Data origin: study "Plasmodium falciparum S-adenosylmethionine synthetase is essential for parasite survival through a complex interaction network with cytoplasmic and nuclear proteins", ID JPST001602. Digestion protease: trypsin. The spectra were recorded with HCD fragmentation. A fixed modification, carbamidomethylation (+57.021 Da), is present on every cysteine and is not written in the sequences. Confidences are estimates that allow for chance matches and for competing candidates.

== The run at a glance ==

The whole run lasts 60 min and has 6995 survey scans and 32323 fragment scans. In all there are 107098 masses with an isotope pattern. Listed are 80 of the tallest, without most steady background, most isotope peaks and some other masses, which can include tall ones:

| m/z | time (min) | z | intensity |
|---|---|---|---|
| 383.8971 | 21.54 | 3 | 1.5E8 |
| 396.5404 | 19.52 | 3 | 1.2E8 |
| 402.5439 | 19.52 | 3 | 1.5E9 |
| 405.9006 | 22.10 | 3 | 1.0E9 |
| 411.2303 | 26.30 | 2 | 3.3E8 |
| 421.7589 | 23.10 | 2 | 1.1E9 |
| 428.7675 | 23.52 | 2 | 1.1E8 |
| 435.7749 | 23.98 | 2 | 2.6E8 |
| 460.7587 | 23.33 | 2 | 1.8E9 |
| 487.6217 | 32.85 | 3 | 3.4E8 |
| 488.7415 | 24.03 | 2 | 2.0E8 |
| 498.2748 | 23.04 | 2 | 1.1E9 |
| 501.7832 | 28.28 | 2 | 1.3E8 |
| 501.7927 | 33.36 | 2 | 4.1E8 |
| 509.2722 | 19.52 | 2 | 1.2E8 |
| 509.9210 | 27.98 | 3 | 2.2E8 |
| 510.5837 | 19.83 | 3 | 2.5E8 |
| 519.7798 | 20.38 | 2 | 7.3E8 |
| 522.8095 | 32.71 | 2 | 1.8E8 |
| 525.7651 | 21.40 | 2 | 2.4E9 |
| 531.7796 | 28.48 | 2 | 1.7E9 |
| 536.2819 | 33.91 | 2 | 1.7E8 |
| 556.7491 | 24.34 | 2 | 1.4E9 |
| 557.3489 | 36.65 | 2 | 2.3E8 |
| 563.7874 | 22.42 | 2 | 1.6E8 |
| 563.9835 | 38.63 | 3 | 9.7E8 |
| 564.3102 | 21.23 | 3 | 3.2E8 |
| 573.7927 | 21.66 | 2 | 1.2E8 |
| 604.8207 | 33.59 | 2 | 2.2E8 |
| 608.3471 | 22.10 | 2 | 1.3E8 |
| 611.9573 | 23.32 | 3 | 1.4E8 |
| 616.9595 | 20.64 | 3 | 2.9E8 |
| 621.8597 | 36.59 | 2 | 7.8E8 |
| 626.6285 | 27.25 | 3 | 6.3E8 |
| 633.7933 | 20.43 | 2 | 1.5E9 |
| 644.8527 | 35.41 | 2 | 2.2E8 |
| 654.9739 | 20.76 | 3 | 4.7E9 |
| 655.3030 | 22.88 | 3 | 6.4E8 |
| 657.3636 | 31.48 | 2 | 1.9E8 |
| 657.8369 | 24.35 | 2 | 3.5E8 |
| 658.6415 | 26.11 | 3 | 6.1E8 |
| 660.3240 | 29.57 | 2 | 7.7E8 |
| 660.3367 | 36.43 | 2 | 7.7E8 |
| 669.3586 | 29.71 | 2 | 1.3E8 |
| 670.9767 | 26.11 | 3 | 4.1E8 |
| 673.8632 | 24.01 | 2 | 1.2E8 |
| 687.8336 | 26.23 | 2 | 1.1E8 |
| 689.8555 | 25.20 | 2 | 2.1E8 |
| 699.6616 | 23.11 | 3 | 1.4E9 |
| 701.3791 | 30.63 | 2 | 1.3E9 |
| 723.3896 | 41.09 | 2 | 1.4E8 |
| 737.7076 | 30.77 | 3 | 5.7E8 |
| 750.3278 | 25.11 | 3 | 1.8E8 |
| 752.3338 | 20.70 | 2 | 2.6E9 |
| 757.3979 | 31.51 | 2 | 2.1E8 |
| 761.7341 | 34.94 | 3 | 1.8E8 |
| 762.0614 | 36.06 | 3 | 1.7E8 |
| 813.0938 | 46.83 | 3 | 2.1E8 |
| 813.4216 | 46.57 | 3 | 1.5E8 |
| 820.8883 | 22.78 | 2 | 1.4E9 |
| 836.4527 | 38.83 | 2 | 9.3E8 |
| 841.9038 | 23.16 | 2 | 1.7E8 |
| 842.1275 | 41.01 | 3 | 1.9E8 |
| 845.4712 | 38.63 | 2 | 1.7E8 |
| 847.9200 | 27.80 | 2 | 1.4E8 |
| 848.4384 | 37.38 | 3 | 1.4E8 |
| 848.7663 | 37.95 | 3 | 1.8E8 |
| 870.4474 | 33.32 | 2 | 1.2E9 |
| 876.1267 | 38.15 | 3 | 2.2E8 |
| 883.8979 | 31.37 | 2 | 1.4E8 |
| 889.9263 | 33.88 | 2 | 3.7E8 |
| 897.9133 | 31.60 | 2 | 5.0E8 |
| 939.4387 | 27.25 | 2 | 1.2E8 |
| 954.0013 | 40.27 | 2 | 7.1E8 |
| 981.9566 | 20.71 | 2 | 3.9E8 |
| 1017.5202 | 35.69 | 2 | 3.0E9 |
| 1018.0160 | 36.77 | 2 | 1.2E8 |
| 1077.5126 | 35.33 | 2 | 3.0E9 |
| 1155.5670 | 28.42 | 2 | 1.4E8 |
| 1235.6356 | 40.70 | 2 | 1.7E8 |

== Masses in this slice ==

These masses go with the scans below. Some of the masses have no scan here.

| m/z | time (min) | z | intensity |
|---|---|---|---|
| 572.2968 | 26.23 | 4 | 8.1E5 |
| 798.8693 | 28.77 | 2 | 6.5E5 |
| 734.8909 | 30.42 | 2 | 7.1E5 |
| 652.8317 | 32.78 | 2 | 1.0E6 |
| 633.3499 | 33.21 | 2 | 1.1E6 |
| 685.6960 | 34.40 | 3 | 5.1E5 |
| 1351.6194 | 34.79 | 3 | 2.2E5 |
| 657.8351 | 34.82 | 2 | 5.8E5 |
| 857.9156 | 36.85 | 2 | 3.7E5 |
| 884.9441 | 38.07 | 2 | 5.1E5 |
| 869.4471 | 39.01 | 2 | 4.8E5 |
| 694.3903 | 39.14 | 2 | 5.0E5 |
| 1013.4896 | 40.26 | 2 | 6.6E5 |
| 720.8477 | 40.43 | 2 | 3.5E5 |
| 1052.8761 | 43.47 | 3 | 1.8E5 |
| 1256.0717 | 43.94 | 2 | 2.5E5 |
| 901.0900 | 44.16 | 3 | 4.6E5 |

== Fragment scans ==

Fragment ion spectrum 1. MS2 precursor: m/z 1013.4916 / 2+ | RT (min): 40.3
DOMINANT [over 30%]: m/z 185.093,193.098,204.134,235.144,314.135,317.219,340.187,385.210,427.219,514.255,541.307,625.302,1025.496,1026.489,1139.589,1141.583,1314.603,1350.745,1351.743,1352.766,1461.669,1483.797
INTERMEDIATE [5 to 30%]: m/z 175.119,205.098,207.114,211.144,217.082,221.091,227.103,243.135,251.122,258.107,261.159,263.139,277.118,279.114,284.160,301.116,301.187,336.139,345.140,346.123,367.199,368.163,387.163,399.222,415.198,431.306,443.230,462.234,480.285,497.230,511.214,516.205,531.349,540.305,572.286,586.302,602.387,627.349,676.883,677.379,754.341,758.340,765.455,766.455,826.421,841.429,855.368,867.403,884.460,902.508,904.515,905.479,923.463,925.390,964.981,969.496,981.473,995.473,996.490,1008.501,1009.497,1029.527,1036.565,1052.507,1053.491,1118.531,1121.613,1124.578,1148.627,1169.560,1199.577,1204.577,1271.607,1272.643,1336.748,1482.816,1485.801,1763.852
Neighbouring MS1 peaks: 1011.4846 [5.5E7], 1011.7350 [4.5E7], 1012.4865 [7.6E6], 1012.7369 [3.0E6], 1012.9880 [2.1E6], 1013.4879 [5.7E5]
Shortlist:
- YVSTLFDFANLEYNSNK isolated at M+1 | 99%
Peak annotations: a2 = 235.14, y2 = 261.16, b2 = 263.14, y4 = 462.23, y5 = 625.30, y6 = 754.34, y8 = 981.47, b9-H2O = 1026.49, y9 = 1052.51, y10 = 1199.58, y11 = 1314.60, y12 = 1461.67

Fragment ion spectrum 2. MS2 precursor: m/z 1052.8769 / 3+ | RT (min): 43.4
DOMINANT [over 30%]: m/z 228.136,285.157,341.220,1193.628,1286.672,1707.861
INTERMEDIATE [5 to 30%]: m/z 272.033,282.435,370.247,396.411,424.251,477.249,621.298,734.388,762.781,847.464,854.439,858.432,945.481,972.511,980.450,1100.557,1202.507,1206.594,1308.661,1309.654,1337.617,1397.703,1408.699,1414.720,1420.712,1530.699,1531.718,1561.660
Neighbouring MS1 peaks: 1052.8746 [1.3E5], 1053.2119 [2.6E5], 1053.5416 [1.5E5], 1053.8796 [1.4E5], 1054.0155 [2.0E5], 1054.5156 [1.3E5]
Shortlist:
- NLITVDDPYIQSHFVQPNLDILGSWGSK | 90%
Peak annotations: b2 = 228.14, b3 = 341.22, b4-H2O = 424.25, y4 = 477.25, y6 = 621.30, y7 = 734.39, y8 = 847.46, y9-NH3 = 945.48, y21^2+ = 1193.63, y12 = 1286.67, y23^2+ = 1308.66, y13-NH3 = 1397.70, y25^2+ = 1408.70, y13 = 1414.72

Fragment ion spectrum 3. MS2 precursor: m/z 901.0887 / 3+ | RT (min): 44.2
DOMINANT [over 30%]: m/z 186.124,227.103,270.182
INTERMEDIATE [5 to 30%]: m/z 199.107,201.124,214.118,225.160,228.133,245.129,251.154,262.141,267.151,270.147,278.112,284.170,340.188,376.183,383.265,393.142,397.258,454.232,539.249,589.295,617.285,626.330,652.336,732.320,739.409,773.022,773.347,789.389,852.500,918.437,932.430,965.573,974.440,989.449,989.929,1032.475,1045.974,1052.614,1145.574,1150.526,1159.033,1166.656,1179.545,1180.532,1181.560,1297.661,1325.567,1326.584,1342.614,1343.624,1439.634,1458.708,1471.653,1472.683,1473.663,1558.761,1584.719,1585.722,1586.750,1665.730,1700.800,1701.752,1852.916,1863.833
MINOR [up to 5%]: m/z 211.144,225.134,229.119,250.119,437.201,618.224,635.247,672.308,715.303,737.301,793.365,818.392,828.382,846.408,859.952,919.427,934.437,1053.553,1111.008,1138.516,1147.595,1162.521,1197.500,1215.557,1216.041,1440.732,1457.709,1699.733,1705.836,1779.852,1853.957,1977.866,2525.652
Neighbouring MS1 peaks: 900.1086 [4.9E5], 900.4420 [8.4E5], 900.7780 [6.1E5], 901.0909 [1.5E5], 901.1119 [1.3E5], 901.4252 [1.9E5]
Shortlist:
- NVSDN(deam)GNFFFTCMNSILINDLHK | 75%
- NVSDNGN(deam)FFFTCMNSILINDLHK | 10%
Peak annotations, assuming the first: a2 = 186.12, b2 = 214.12, y2 = 284.17, y3 = 397.26, y5 = 626.33, y6 = 739.41, y7 = 852.50, y15-NH3^2+ = 918.44, y8 = 965.57, y9 = 1052.61, y10 = 1166.66, y12 = 1457.71, y13 = 1558.76, y14 = 1705.84, y15 = 1852.92

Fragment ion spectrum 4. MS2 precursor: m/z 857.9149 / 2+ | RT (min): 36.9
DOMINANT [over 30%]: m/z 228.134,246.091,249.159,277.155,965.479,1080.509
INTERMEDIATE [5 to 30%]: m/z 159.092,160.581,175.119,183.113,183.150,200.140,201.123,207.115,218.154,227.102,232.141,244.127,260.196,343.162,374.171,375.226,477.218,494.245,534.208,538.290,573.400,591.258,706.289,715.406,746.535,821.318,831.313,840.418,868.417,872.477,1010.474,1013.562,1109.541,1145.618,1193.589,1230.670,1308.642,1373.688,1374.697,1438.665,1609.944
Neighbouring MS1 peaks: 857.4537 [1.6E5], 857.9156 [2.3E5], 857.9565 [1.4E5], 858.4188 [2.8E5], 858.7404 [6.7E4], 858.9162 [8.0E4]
Shortlist:
- LYMNIDPCGLYDIK | 99%
Peak annotations: int. NI-CO = 200.14, int. NI = 228.13, int. MN = 246.09, a2 = 249.16, y2 = 260.20, b2 = 277.16, int. NID = 343.16, y3 = 375.23, y4 = 538.29, int. PCGLY = 591.26, int. PCGLYD = 706.29, y7 = 868.42, y8 = 965.48, y9 = 1080.51, y10 = 1193.59, y12 = 1438.67

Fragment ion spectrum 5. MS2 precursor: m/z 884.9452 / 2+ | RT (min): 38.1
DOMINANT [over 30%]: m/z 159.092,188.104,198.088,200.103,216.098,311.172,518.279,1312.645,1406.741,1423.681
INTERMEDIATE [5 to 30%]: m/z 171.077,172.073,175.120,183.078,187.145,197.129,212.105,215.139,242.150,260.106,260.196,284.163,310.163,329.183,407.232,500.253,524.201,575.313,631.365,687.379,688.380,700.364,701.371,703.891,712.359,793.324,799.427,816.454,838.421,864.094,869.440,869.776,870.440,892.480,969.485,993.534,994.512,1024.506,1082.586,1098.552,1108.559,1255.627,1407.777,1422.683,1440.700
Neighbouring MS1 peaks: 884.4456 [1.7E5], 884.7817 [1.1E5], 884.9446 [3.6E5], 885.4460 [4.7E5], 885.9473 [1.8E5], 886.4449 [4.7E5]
Shortlist:
- NTIQGFDTNFIEELK | 99%
Peak annotations: int. TI-CO = 187.15, a2 = 188.10, int. TI-H2O = 197.13, b2-H2O = 198.09, int. TI = 215.14, b2 = 216.10, int. IQ = 242.15, y2 = 260.20, b3-H2O = 311.17, b3 = 329.18, y4 = 518.28, y5 = 631.37, y7 = 892.48, y8 = 993.53, y9 = 1108.56, y10 = 1255.63, y11 = 1312.65, y12-H2O = 1422.68, y12-NH3 = 1423.68, y12 = 1440.70

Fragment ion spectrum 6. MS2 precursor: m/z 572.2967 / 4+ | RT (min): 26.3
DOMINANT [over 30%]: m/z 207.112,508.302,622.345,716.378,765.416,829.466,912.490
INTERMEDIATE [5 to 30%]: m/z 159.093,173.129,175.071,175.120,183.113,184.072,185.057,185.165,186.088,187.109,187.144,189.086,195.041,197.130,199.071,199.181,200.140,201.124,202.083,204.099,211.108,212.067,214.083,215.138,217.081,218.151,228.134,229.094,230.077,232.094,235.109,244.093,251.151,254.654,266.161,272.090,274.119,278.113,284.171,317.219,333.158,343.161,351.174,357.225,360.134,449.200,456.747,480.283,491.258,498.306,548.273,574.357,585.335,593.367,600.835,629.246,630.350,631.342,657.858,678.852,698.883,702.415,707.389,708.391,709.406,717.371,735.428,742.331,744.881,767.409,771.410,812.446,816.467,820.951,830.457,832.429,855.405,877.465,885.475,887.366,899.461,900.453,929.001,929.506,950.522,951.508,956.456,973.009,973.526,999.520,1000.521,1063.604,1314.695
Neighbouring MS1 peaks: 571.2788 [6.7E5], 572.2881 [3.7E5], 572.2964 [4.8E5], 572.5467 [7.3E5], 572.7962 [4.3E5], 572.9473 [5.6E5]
Shortlist:
- LNDSSENLVNHINTINPHVR | 99%
Peak annotations: y1 = 175.12, a2 = 200.14, b2-NH3 = 211.11, b2 = 228.13, y4^2+ = 254.65, b3 = 343.16, y4 = 508.30, y10^2+ = 600.84, y5 = 622.35, b6-NH3 = 629.25, y11^2+ = 657.86, y12-NH3^2+ = 698.88, y12^2+ = 707.39, y6 = 735.43, y14-NH3^2+ = 812.45, y14^2+ = 820.95, y15^2+ = 885.48, y16^2+ = 929.00, y16^2+ iso1 = 929.51, y8 = 950.52, y9 = 1063.60, y11 = 1314.70
Probably co-isolated: SLRPTSEQLQSLNLK/3 at m/z 571.99, with b2 = 201.12, b3 = 357.23, y5 = 574.36, y6 = 702.42, b8 = 899.46

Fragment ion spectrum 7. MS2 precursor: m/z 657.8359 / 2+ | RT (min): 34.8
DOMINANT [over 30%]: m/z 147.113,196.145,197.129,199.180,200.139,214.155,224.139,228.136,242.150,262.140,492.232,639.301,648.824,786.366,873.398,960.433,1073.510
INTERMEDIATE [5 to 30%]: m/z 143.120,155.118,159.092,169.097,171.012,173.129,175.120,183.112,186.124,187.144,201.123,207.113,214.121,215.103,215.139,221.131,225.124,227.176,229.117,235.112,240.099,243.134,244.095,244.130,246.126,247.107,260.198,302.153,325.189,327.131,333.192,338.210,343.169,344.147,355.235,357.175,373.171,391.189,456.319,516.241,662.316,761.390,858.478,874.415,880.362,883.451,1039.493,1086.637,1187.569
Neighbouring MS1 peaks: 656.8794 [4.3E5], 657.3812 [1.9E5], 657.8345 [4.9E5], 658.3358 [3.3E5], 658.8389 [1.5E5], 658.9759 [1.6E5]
Shortlist:
- QLLSSFFTEDK | 99%
Peak annotations: y1 = 147.11, int. LS-CO = 173.13, int. LS-H2O = 183.11, int. LL-CO = 199.18, int. LS = 201.12, a2 = 214.16, b2-H2O = 224.14, b2-NH3 = 225.12, int. LL = 227.18, b2 = 242.15, y2-H2O = 244.13, y2 = 262.14, b3-NH3 = 338.21, b3 = 355.24, y3-H2O = 373.17, y3 = 391.19, y4 = 492.23, y5 = 639.30, p-H2O^2+ = 648.82, y6 = 786.37, y7 = 873.40, y8 = 960.43, y9 = 1073.51

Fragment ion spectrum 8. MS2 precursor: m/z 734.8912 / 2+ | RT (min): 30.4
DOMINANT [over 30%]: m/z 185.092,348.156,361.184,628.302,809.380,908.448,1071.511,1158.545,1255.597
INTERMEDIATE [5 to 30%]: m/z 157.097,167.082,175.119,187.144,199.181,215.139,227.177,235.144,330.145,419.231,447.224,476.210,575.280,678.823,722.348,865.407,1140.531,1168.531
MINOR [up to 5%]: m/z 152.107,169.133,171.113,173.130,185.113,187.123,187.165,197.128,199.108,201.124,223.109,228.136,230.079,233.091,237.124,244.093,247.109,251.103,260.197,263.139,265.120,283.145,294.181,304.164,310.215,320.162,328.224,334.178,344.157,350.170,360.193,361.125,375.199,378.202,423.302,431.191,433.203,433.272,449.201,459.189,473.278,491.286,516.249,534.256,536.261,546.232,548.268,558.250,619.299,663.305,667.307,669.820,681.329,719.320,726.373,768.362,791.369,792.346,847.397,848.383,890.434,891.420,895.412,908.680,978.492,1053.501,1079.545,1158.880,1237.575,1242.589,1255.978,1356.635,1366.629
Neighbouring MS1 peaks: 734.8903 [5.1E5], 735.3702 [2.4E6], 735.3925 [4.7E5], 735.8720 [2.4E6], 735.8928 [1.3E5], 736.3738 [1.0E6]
Shortlist:
- LLYTLPTYENNK | 90%
Peak annotations: a2 = 199.18, b2 = 227.18, y3 = 375.20, y7^2+ = 433.20, b4-H2O = 473.28, b4 = 491.29, y5 = 667.31, y11-NH3^2+ = 669.82, p-NH3^2+ = 726.37, y6 = 768.36, y7-H2O = 847.40, y7-NH3 = 848.38, y7 = 865.41, y8 = 978.49, y9 = 1079.55, y10 = 1242.59
Probably co-isolated: ITPSYVSFVDGER/2 at m/z 735.37, with y1 = 175.12, b2 = 215.14, y2 = 304.16, y3 = 361.18, y4 = 476.21, y5 = 575.28, y6 = 722.35, y7 = 809.38, y8 = 908.45, y9 = 1071.51, y10 = 1158.55, y11 = 1255.60

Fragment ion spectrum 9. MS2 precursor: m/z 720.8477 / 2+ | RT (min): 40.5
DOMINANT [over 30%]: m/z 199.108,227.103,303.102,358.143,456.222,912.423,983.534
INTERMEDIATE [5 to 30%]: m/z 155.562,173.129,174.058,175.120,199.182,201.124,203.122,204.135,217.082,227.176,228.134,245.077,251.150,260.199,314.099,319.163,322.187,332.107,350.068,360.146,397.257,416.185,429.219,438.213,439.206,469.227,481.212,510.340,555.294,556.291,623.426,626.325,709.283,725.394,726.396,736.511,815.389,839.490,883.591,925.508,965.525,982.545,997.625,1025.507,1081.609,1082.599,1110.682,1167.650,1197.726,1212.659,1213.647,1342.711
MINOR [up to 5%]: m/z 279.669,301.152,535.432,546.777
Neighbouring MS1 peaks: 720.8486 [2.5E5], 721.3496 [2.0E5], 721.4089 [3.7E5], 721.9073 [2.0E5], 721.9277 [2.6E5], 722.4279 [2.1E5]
Shortlist:
- (ac)-MEILPAGYSDFR | 99%
Peak annotations: b1 = 174.06, y1 = 175.12, b2 = 303.10, y2 = 322.19, b3 = 416.19, b5 = 626.33, y8 = 912.42, y9 = 1025.51
Probably co-isolated: DESLNFLLIHLK/2 at m/z 721.41, with b2 = 245.08, y2 = 260.20, b3 = 332.11, y3 = 397.26, y4 = 510.34, y5 = 623.43, y6 = 736.51, y8 = 997.63

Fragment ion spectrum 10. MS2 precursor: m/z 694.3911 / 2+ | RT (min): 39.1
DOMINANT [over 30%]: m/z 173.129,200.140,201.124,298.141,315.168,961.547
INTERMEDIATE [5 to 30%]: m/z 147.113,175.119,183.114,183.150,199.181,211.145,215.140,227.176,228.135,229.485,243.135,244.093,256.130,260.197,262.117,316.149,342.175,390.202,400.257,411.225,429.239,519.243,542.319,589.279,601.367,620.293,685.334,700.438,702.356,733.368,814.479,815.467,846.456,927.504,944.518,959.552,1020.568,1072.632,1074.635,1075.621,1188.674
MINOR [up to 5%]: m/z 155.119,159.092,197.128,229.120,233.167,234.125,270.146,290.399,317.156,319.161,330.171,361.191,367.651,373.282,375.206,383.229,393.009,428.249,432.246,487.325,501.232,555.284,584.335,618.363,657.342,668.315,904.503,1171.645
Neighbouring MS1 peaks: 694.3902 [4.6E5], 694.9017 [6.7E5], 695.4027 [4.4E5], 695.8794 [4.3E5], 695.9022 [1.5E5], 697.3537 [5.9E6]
Shortlist:
- DSIILLLTENEK | 99%
Peak annotations: y1 = 147.11, b3-H2O = 298.14, b3 = 316.15, y3 = 390.20, b4-H2O = 411.23, b4 = 429.24, y4-H2O = 501.23, y4 = 519.24, b5 = 542.32, y5 = 620.29, y6 = 733.37, y7 = 846.46, y8 = 959.55, y9 = 1072.63

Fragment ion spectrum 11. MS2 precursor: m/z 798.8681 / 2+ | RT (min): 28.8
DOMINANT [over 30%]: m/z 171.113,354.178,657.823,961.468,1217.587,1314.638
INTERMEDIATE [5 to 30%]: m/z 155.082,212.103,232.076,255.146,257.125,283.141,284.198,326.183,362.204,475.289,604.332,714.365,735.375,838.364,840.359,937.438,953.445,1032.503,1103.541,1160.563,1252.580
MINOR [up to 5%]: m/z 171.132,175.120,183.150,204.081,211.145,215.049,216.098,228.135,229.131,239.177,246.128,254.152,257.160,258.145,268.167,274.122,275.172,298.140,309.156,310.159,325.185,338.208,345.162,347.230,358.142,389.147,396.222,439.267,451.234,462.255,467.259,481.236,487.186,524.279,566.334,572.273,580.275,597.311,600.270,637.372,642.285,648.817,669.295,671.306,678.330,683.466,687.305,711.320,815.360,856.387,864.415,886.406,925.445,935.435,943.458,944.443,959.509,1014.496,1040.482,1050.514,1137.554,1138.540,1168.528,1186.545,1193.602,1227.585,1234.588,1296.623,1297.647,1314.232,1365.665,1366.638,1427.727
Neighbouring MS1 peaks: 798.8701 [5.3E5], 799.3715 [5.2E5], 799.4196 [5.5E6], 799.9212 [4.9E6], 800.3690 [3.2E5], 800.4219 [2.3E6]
Shortlist:
- ACLDSIVCSEDSLK | 90%
Peak annotations: a2 = 204.08, b2 = 232.08, b3 = 345.16, y3 = 347.23, y4 = 462.26, b6-H2O = 642.29, y6 = 678.33, y7 = 838.36, y8 = 937.44, y9-H2O = 1032.50, y9 = 1050.51, y10 = 1137.55, y11 = 1252.58, y12 = 1365.67
Probably co-isolated: AVLPGGAAPEMELSQK/2 at m/z 799.42, with b2 = 171.11, y2 = 275.17, b3 = 284.20, y3 = 362.20, y4 = 475.29, b7 = 566.33, y5 = 604.33, b8 = 637.37, y6 = 735.38, y7 = 864.42, y8 = 961.47, y10 = 1103.54, y11 = 1160.56, y12 = 1217.59, y13 = 1314.64, y14 = 1427.73

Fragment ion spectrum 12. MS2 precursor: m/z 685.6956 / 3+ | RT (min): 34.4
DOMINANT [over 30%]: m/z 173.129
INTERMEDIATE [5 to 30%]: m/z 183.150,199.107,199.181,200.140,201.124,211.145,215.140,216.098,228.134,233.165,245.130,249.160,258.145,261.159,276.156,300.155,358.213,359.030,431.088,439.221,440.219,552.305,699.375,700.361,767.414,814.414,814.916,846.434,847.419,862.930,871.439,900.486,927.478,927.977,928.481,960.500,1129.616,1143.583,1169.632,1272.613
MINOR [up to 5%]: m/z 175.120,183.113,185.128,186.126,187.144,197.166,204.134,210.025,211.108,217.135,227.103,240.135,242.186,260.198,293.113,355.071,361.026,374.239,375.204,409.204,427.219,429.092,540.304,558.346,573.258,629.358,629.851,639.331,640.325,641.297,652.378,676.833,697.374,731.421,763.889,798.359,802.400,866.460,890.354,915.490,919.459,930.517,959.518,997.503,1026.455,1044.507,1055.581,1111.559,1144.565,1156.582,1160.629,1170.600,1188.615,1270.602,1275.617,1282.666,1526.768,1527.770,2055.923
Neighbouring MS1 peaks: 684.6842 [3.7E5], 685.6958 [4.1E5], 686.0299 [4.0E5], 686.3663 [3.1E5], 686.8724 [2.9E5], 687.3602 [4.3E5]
Shortlist:
- SIINTDEINKDIFIYEK | 99%
Peak annotations: a2 = 173.13, b2-H2O = 183.11, b2 = 201.12, y3-H2O^2+ = 211.11, y2-H2O = 258.15, y2 = 276.16, y3 = 439.22, y4 = 552.31, y11-H2O^2+ = 697.37, y5 = 699.38, y12^2+ = 763.89, y13^2+ = 814.41, y13^2+ iso1 = 814.92, y14-NH3^2+ = 862.93, y14^2+ = 871.44, y15-NH3^2+ = 919.46, y7 = 927.48, y15^2+ = 927.98, y15^2+ iso1 = 928.48, y8 = 1055.58, b10-NH3 = 1111.56, y9 = 1169.63, y12 = 1526.77, y12 iso1 = 1527.77

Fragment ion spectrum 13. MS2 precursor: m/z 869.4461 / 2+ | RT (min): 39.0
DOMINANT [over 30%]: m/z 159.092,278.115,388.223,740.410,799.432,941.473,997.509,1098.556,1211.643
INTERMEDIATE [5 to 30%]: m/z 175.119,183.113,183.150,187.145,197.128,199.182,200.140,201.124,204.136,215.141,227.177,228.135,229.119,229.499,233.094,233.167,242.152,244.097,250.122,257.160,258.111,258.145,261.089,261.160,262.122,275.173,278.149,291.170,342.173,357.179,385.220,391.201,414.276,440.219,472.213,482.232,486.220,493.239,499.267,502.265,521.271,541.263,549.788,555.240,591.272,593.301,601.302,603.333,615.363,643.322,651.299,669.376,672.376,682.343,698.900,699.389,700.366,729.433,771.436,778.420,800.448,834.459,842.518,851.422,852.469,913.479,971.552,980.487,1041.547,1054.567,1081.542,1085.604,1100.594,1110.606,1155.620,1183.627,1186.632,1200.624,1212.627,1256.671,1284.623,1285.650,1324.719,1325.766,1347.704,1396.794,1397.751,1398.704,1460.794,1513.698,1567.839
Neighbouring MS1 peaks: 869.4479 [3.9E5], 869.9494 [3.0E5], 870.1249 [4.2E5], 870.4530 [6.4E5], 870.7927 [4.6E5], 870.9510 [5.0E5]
Shortlist:
- YNLFDNEINNILQK | 99%
Peak annotations: a2 = 250.12, y2-NH3 = 258.15, b2-NH3 = 261.09, y2 = 275.17, b2 = 278.12, b3 = 391.20, y6 = 729.43, y7 = 842.52, y8 = 971.55, y9 = 1085.60, y10 = 1200.62, y11 = 1347.70, y12 = 1460.79
Probably co-isolated: LLDNETLYYLNPSGK/2 at m/z 870.45, with y2 = 204.14, b2 = 227.18, y3 = 291.17, y4 = 388.22, y5 = 502.27, y7 = 778.42, b7 = 799.43, y9 = 1054.57, y10 = 1155.62, y12 = 1398.70

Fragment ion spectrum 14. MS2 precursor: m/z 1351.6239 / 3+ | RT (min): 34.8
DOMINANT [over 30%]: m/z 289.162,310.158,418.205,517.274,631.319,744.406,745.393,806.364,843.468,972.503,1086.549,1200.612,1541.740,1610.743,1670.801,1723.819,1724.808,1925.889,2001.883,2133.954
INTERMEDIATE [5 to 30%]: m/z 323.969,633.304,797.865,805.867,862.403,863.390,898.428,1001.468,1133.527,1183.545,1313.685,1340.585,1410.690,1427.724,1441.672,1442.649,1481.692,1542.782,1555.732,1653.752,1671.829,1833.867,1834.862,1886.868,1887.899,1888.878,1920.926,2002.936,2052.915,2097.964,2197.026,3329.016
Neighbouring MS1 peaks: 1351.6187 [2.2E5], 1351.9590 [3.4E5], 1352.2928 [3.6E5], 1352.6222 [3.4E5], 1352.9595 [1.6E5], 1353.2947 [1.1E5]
Shortlist:
- YINEIQHNDK(bio)ELYDMSYENNLNNEVLNVENR | 90%
Peak annotations: y2 = 289.16, y3 = 418.21, y4 = 517.27, y5 = 631.32, y6 = 744.41, b11^2+ = 805.87, b11^2+ iso1 = 806.36, y7 = 843.47, b12^2+ = 862.40, b7 = 898.43, y8 = 972.50, b14^2+ = 1001.47, y9 = 1086.55, y10 = 1200.61, y11 = 1313.69, y12-NH3 = 1410.69, y12 = 1427.72, b10 = 1481.69, y13 = 1541.74, b11 = 1610.74, y14-NH3 = 1653.75, y14 = 1670.80, b12 = 1723.82, b12 iso1 = 1724.81, y15 = 1833.87, y15 iso1 = 1834.86, b13 = 1886.87, y29^2+ = 1888.88, y16 = 1920.93, b14 = 2001.88

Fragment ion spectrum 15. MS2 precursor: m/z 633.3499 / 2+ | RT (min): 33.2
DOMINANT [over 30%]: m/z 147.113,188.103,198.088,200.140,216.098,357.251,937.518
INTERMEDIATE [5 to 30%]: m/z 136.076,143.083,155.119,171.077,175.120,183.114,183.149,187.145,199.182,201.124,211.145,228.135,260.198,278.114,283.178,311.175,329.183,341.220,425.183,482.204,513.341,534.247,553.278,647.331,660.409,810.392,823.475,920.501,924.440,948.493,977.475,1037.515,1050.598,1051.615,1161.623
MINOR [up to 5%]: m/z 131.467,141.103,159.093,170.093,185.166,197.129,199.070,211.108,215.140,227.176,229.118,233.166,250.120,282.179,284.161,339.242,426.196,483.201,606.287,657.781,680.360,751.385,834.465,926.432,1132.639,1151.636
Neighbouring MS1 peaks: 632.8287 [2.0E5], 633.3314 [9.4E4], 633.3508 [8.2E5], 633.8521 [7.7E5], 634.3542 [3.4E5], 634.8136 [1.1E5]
Shortlist:
- NTINYFGVPIK | 99%
Peak annotations: Imm-Y = 136.08, y1 = 147.11, int. PI-CO = 183.15, int. TI-CO = 187.15, a2 = 188.10, int. VP = 197.13, b2-H2O = 198.09, b2-NH3 = 199.07, int. IN-CO = 200.14, int. PI = 211.15, int. TI = 215.14, b2 = 216.10, int. IN = 228.14, int. NY-CO = 250.12, y2 = 260.20, int. NY = 278.11, b3-H2O = 311.18, b3 = 329.18, y3-H2O = 339.24, y3 = 357.25, int. NYF = 425.18, b4-NH3 = 426.20, int. NYFG = 482.20, y5 = 513.34, b5 = 606.29, y6 = 660.41, y7 = 823.48, y8 = 937.52, y9 = 1050.60

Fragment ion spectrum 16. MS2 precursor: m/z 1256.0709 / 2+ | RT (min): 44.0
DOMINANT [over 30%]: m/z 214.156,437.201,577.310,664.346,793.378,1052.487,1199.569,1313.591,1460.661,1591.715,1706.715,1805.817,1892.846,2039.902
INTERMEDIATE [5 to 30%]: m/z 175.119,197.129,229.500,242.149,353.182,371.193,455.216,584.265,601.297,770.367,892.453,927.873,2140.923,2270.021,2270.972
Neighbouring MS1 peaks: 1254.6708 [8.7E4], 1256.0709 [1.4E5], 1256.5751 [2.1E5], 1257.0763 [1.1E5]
Shortlist:
- QIETFSVDMFNFCVESPSAFR | 99%
Peak annotations: y1 = 175.12, a2 = 214.16, b2 = 242.15, b3-H2O = 353.18, b3 = 371.19, b4-NH3 = 455.22, y5 = 577.31, b5-H2O = 601.30, y6 = 664.35, y7 = 793.38, y8 = 892.45, y9 = 1052.49, y10 = 1199.57, y11 = 1313.59, y12 = 1460.66, y13 = 1591.72, y14 = 1706.72, y15 = 1805.82, y16 = 1892.85, y17 = 2039.90, y18 = 2140.92, y19 = 2270.02

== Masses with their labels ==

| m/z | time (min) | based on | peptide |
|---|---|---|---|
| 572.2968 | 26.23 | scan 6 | LNDSSENLVNHINTINPHVR |
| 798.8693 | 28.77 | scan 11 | ACLDSIVCSEDSLK |
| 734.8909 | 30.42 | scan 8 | LLYTLPTYENNK |
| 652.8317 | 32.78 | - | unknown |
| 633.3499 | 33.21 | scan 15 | NTINYFGVPIK |
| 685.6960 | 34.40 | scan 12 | SIINTDEINKDIFIYEK |
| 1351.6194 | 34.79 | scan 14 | YINEIQHNDK(bio)ELYDMSYENNLNNEVLNVENR |
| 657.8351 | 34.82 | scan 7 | QLLSSFFTEDK |
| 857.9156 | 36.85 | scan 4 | LYMNIDPCGLYDIK |
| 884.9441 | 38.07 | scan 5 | NTIQGFDTNFIEELK |
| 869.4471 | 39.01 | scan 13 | YNLFDNEINNILQK |
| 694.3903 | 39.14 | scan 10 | DSIILLLTENEK |
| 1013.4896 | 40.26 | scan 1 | YVSTLFDFANLEYNSNK isolated at M+1 |
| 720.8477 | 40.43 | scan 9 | (ac)-MEILPAGYSDFR |
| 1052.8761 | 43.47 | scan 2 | NLITVDDPYIQSHFVQPNLDILGSWGSK |
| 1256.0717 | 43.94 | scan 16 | QIETFSVDMFNFCVESPSAFR |
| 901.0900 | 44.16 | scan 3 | NVSDN(deam)GNFFFTCMNSILINDLHK (uncertain) |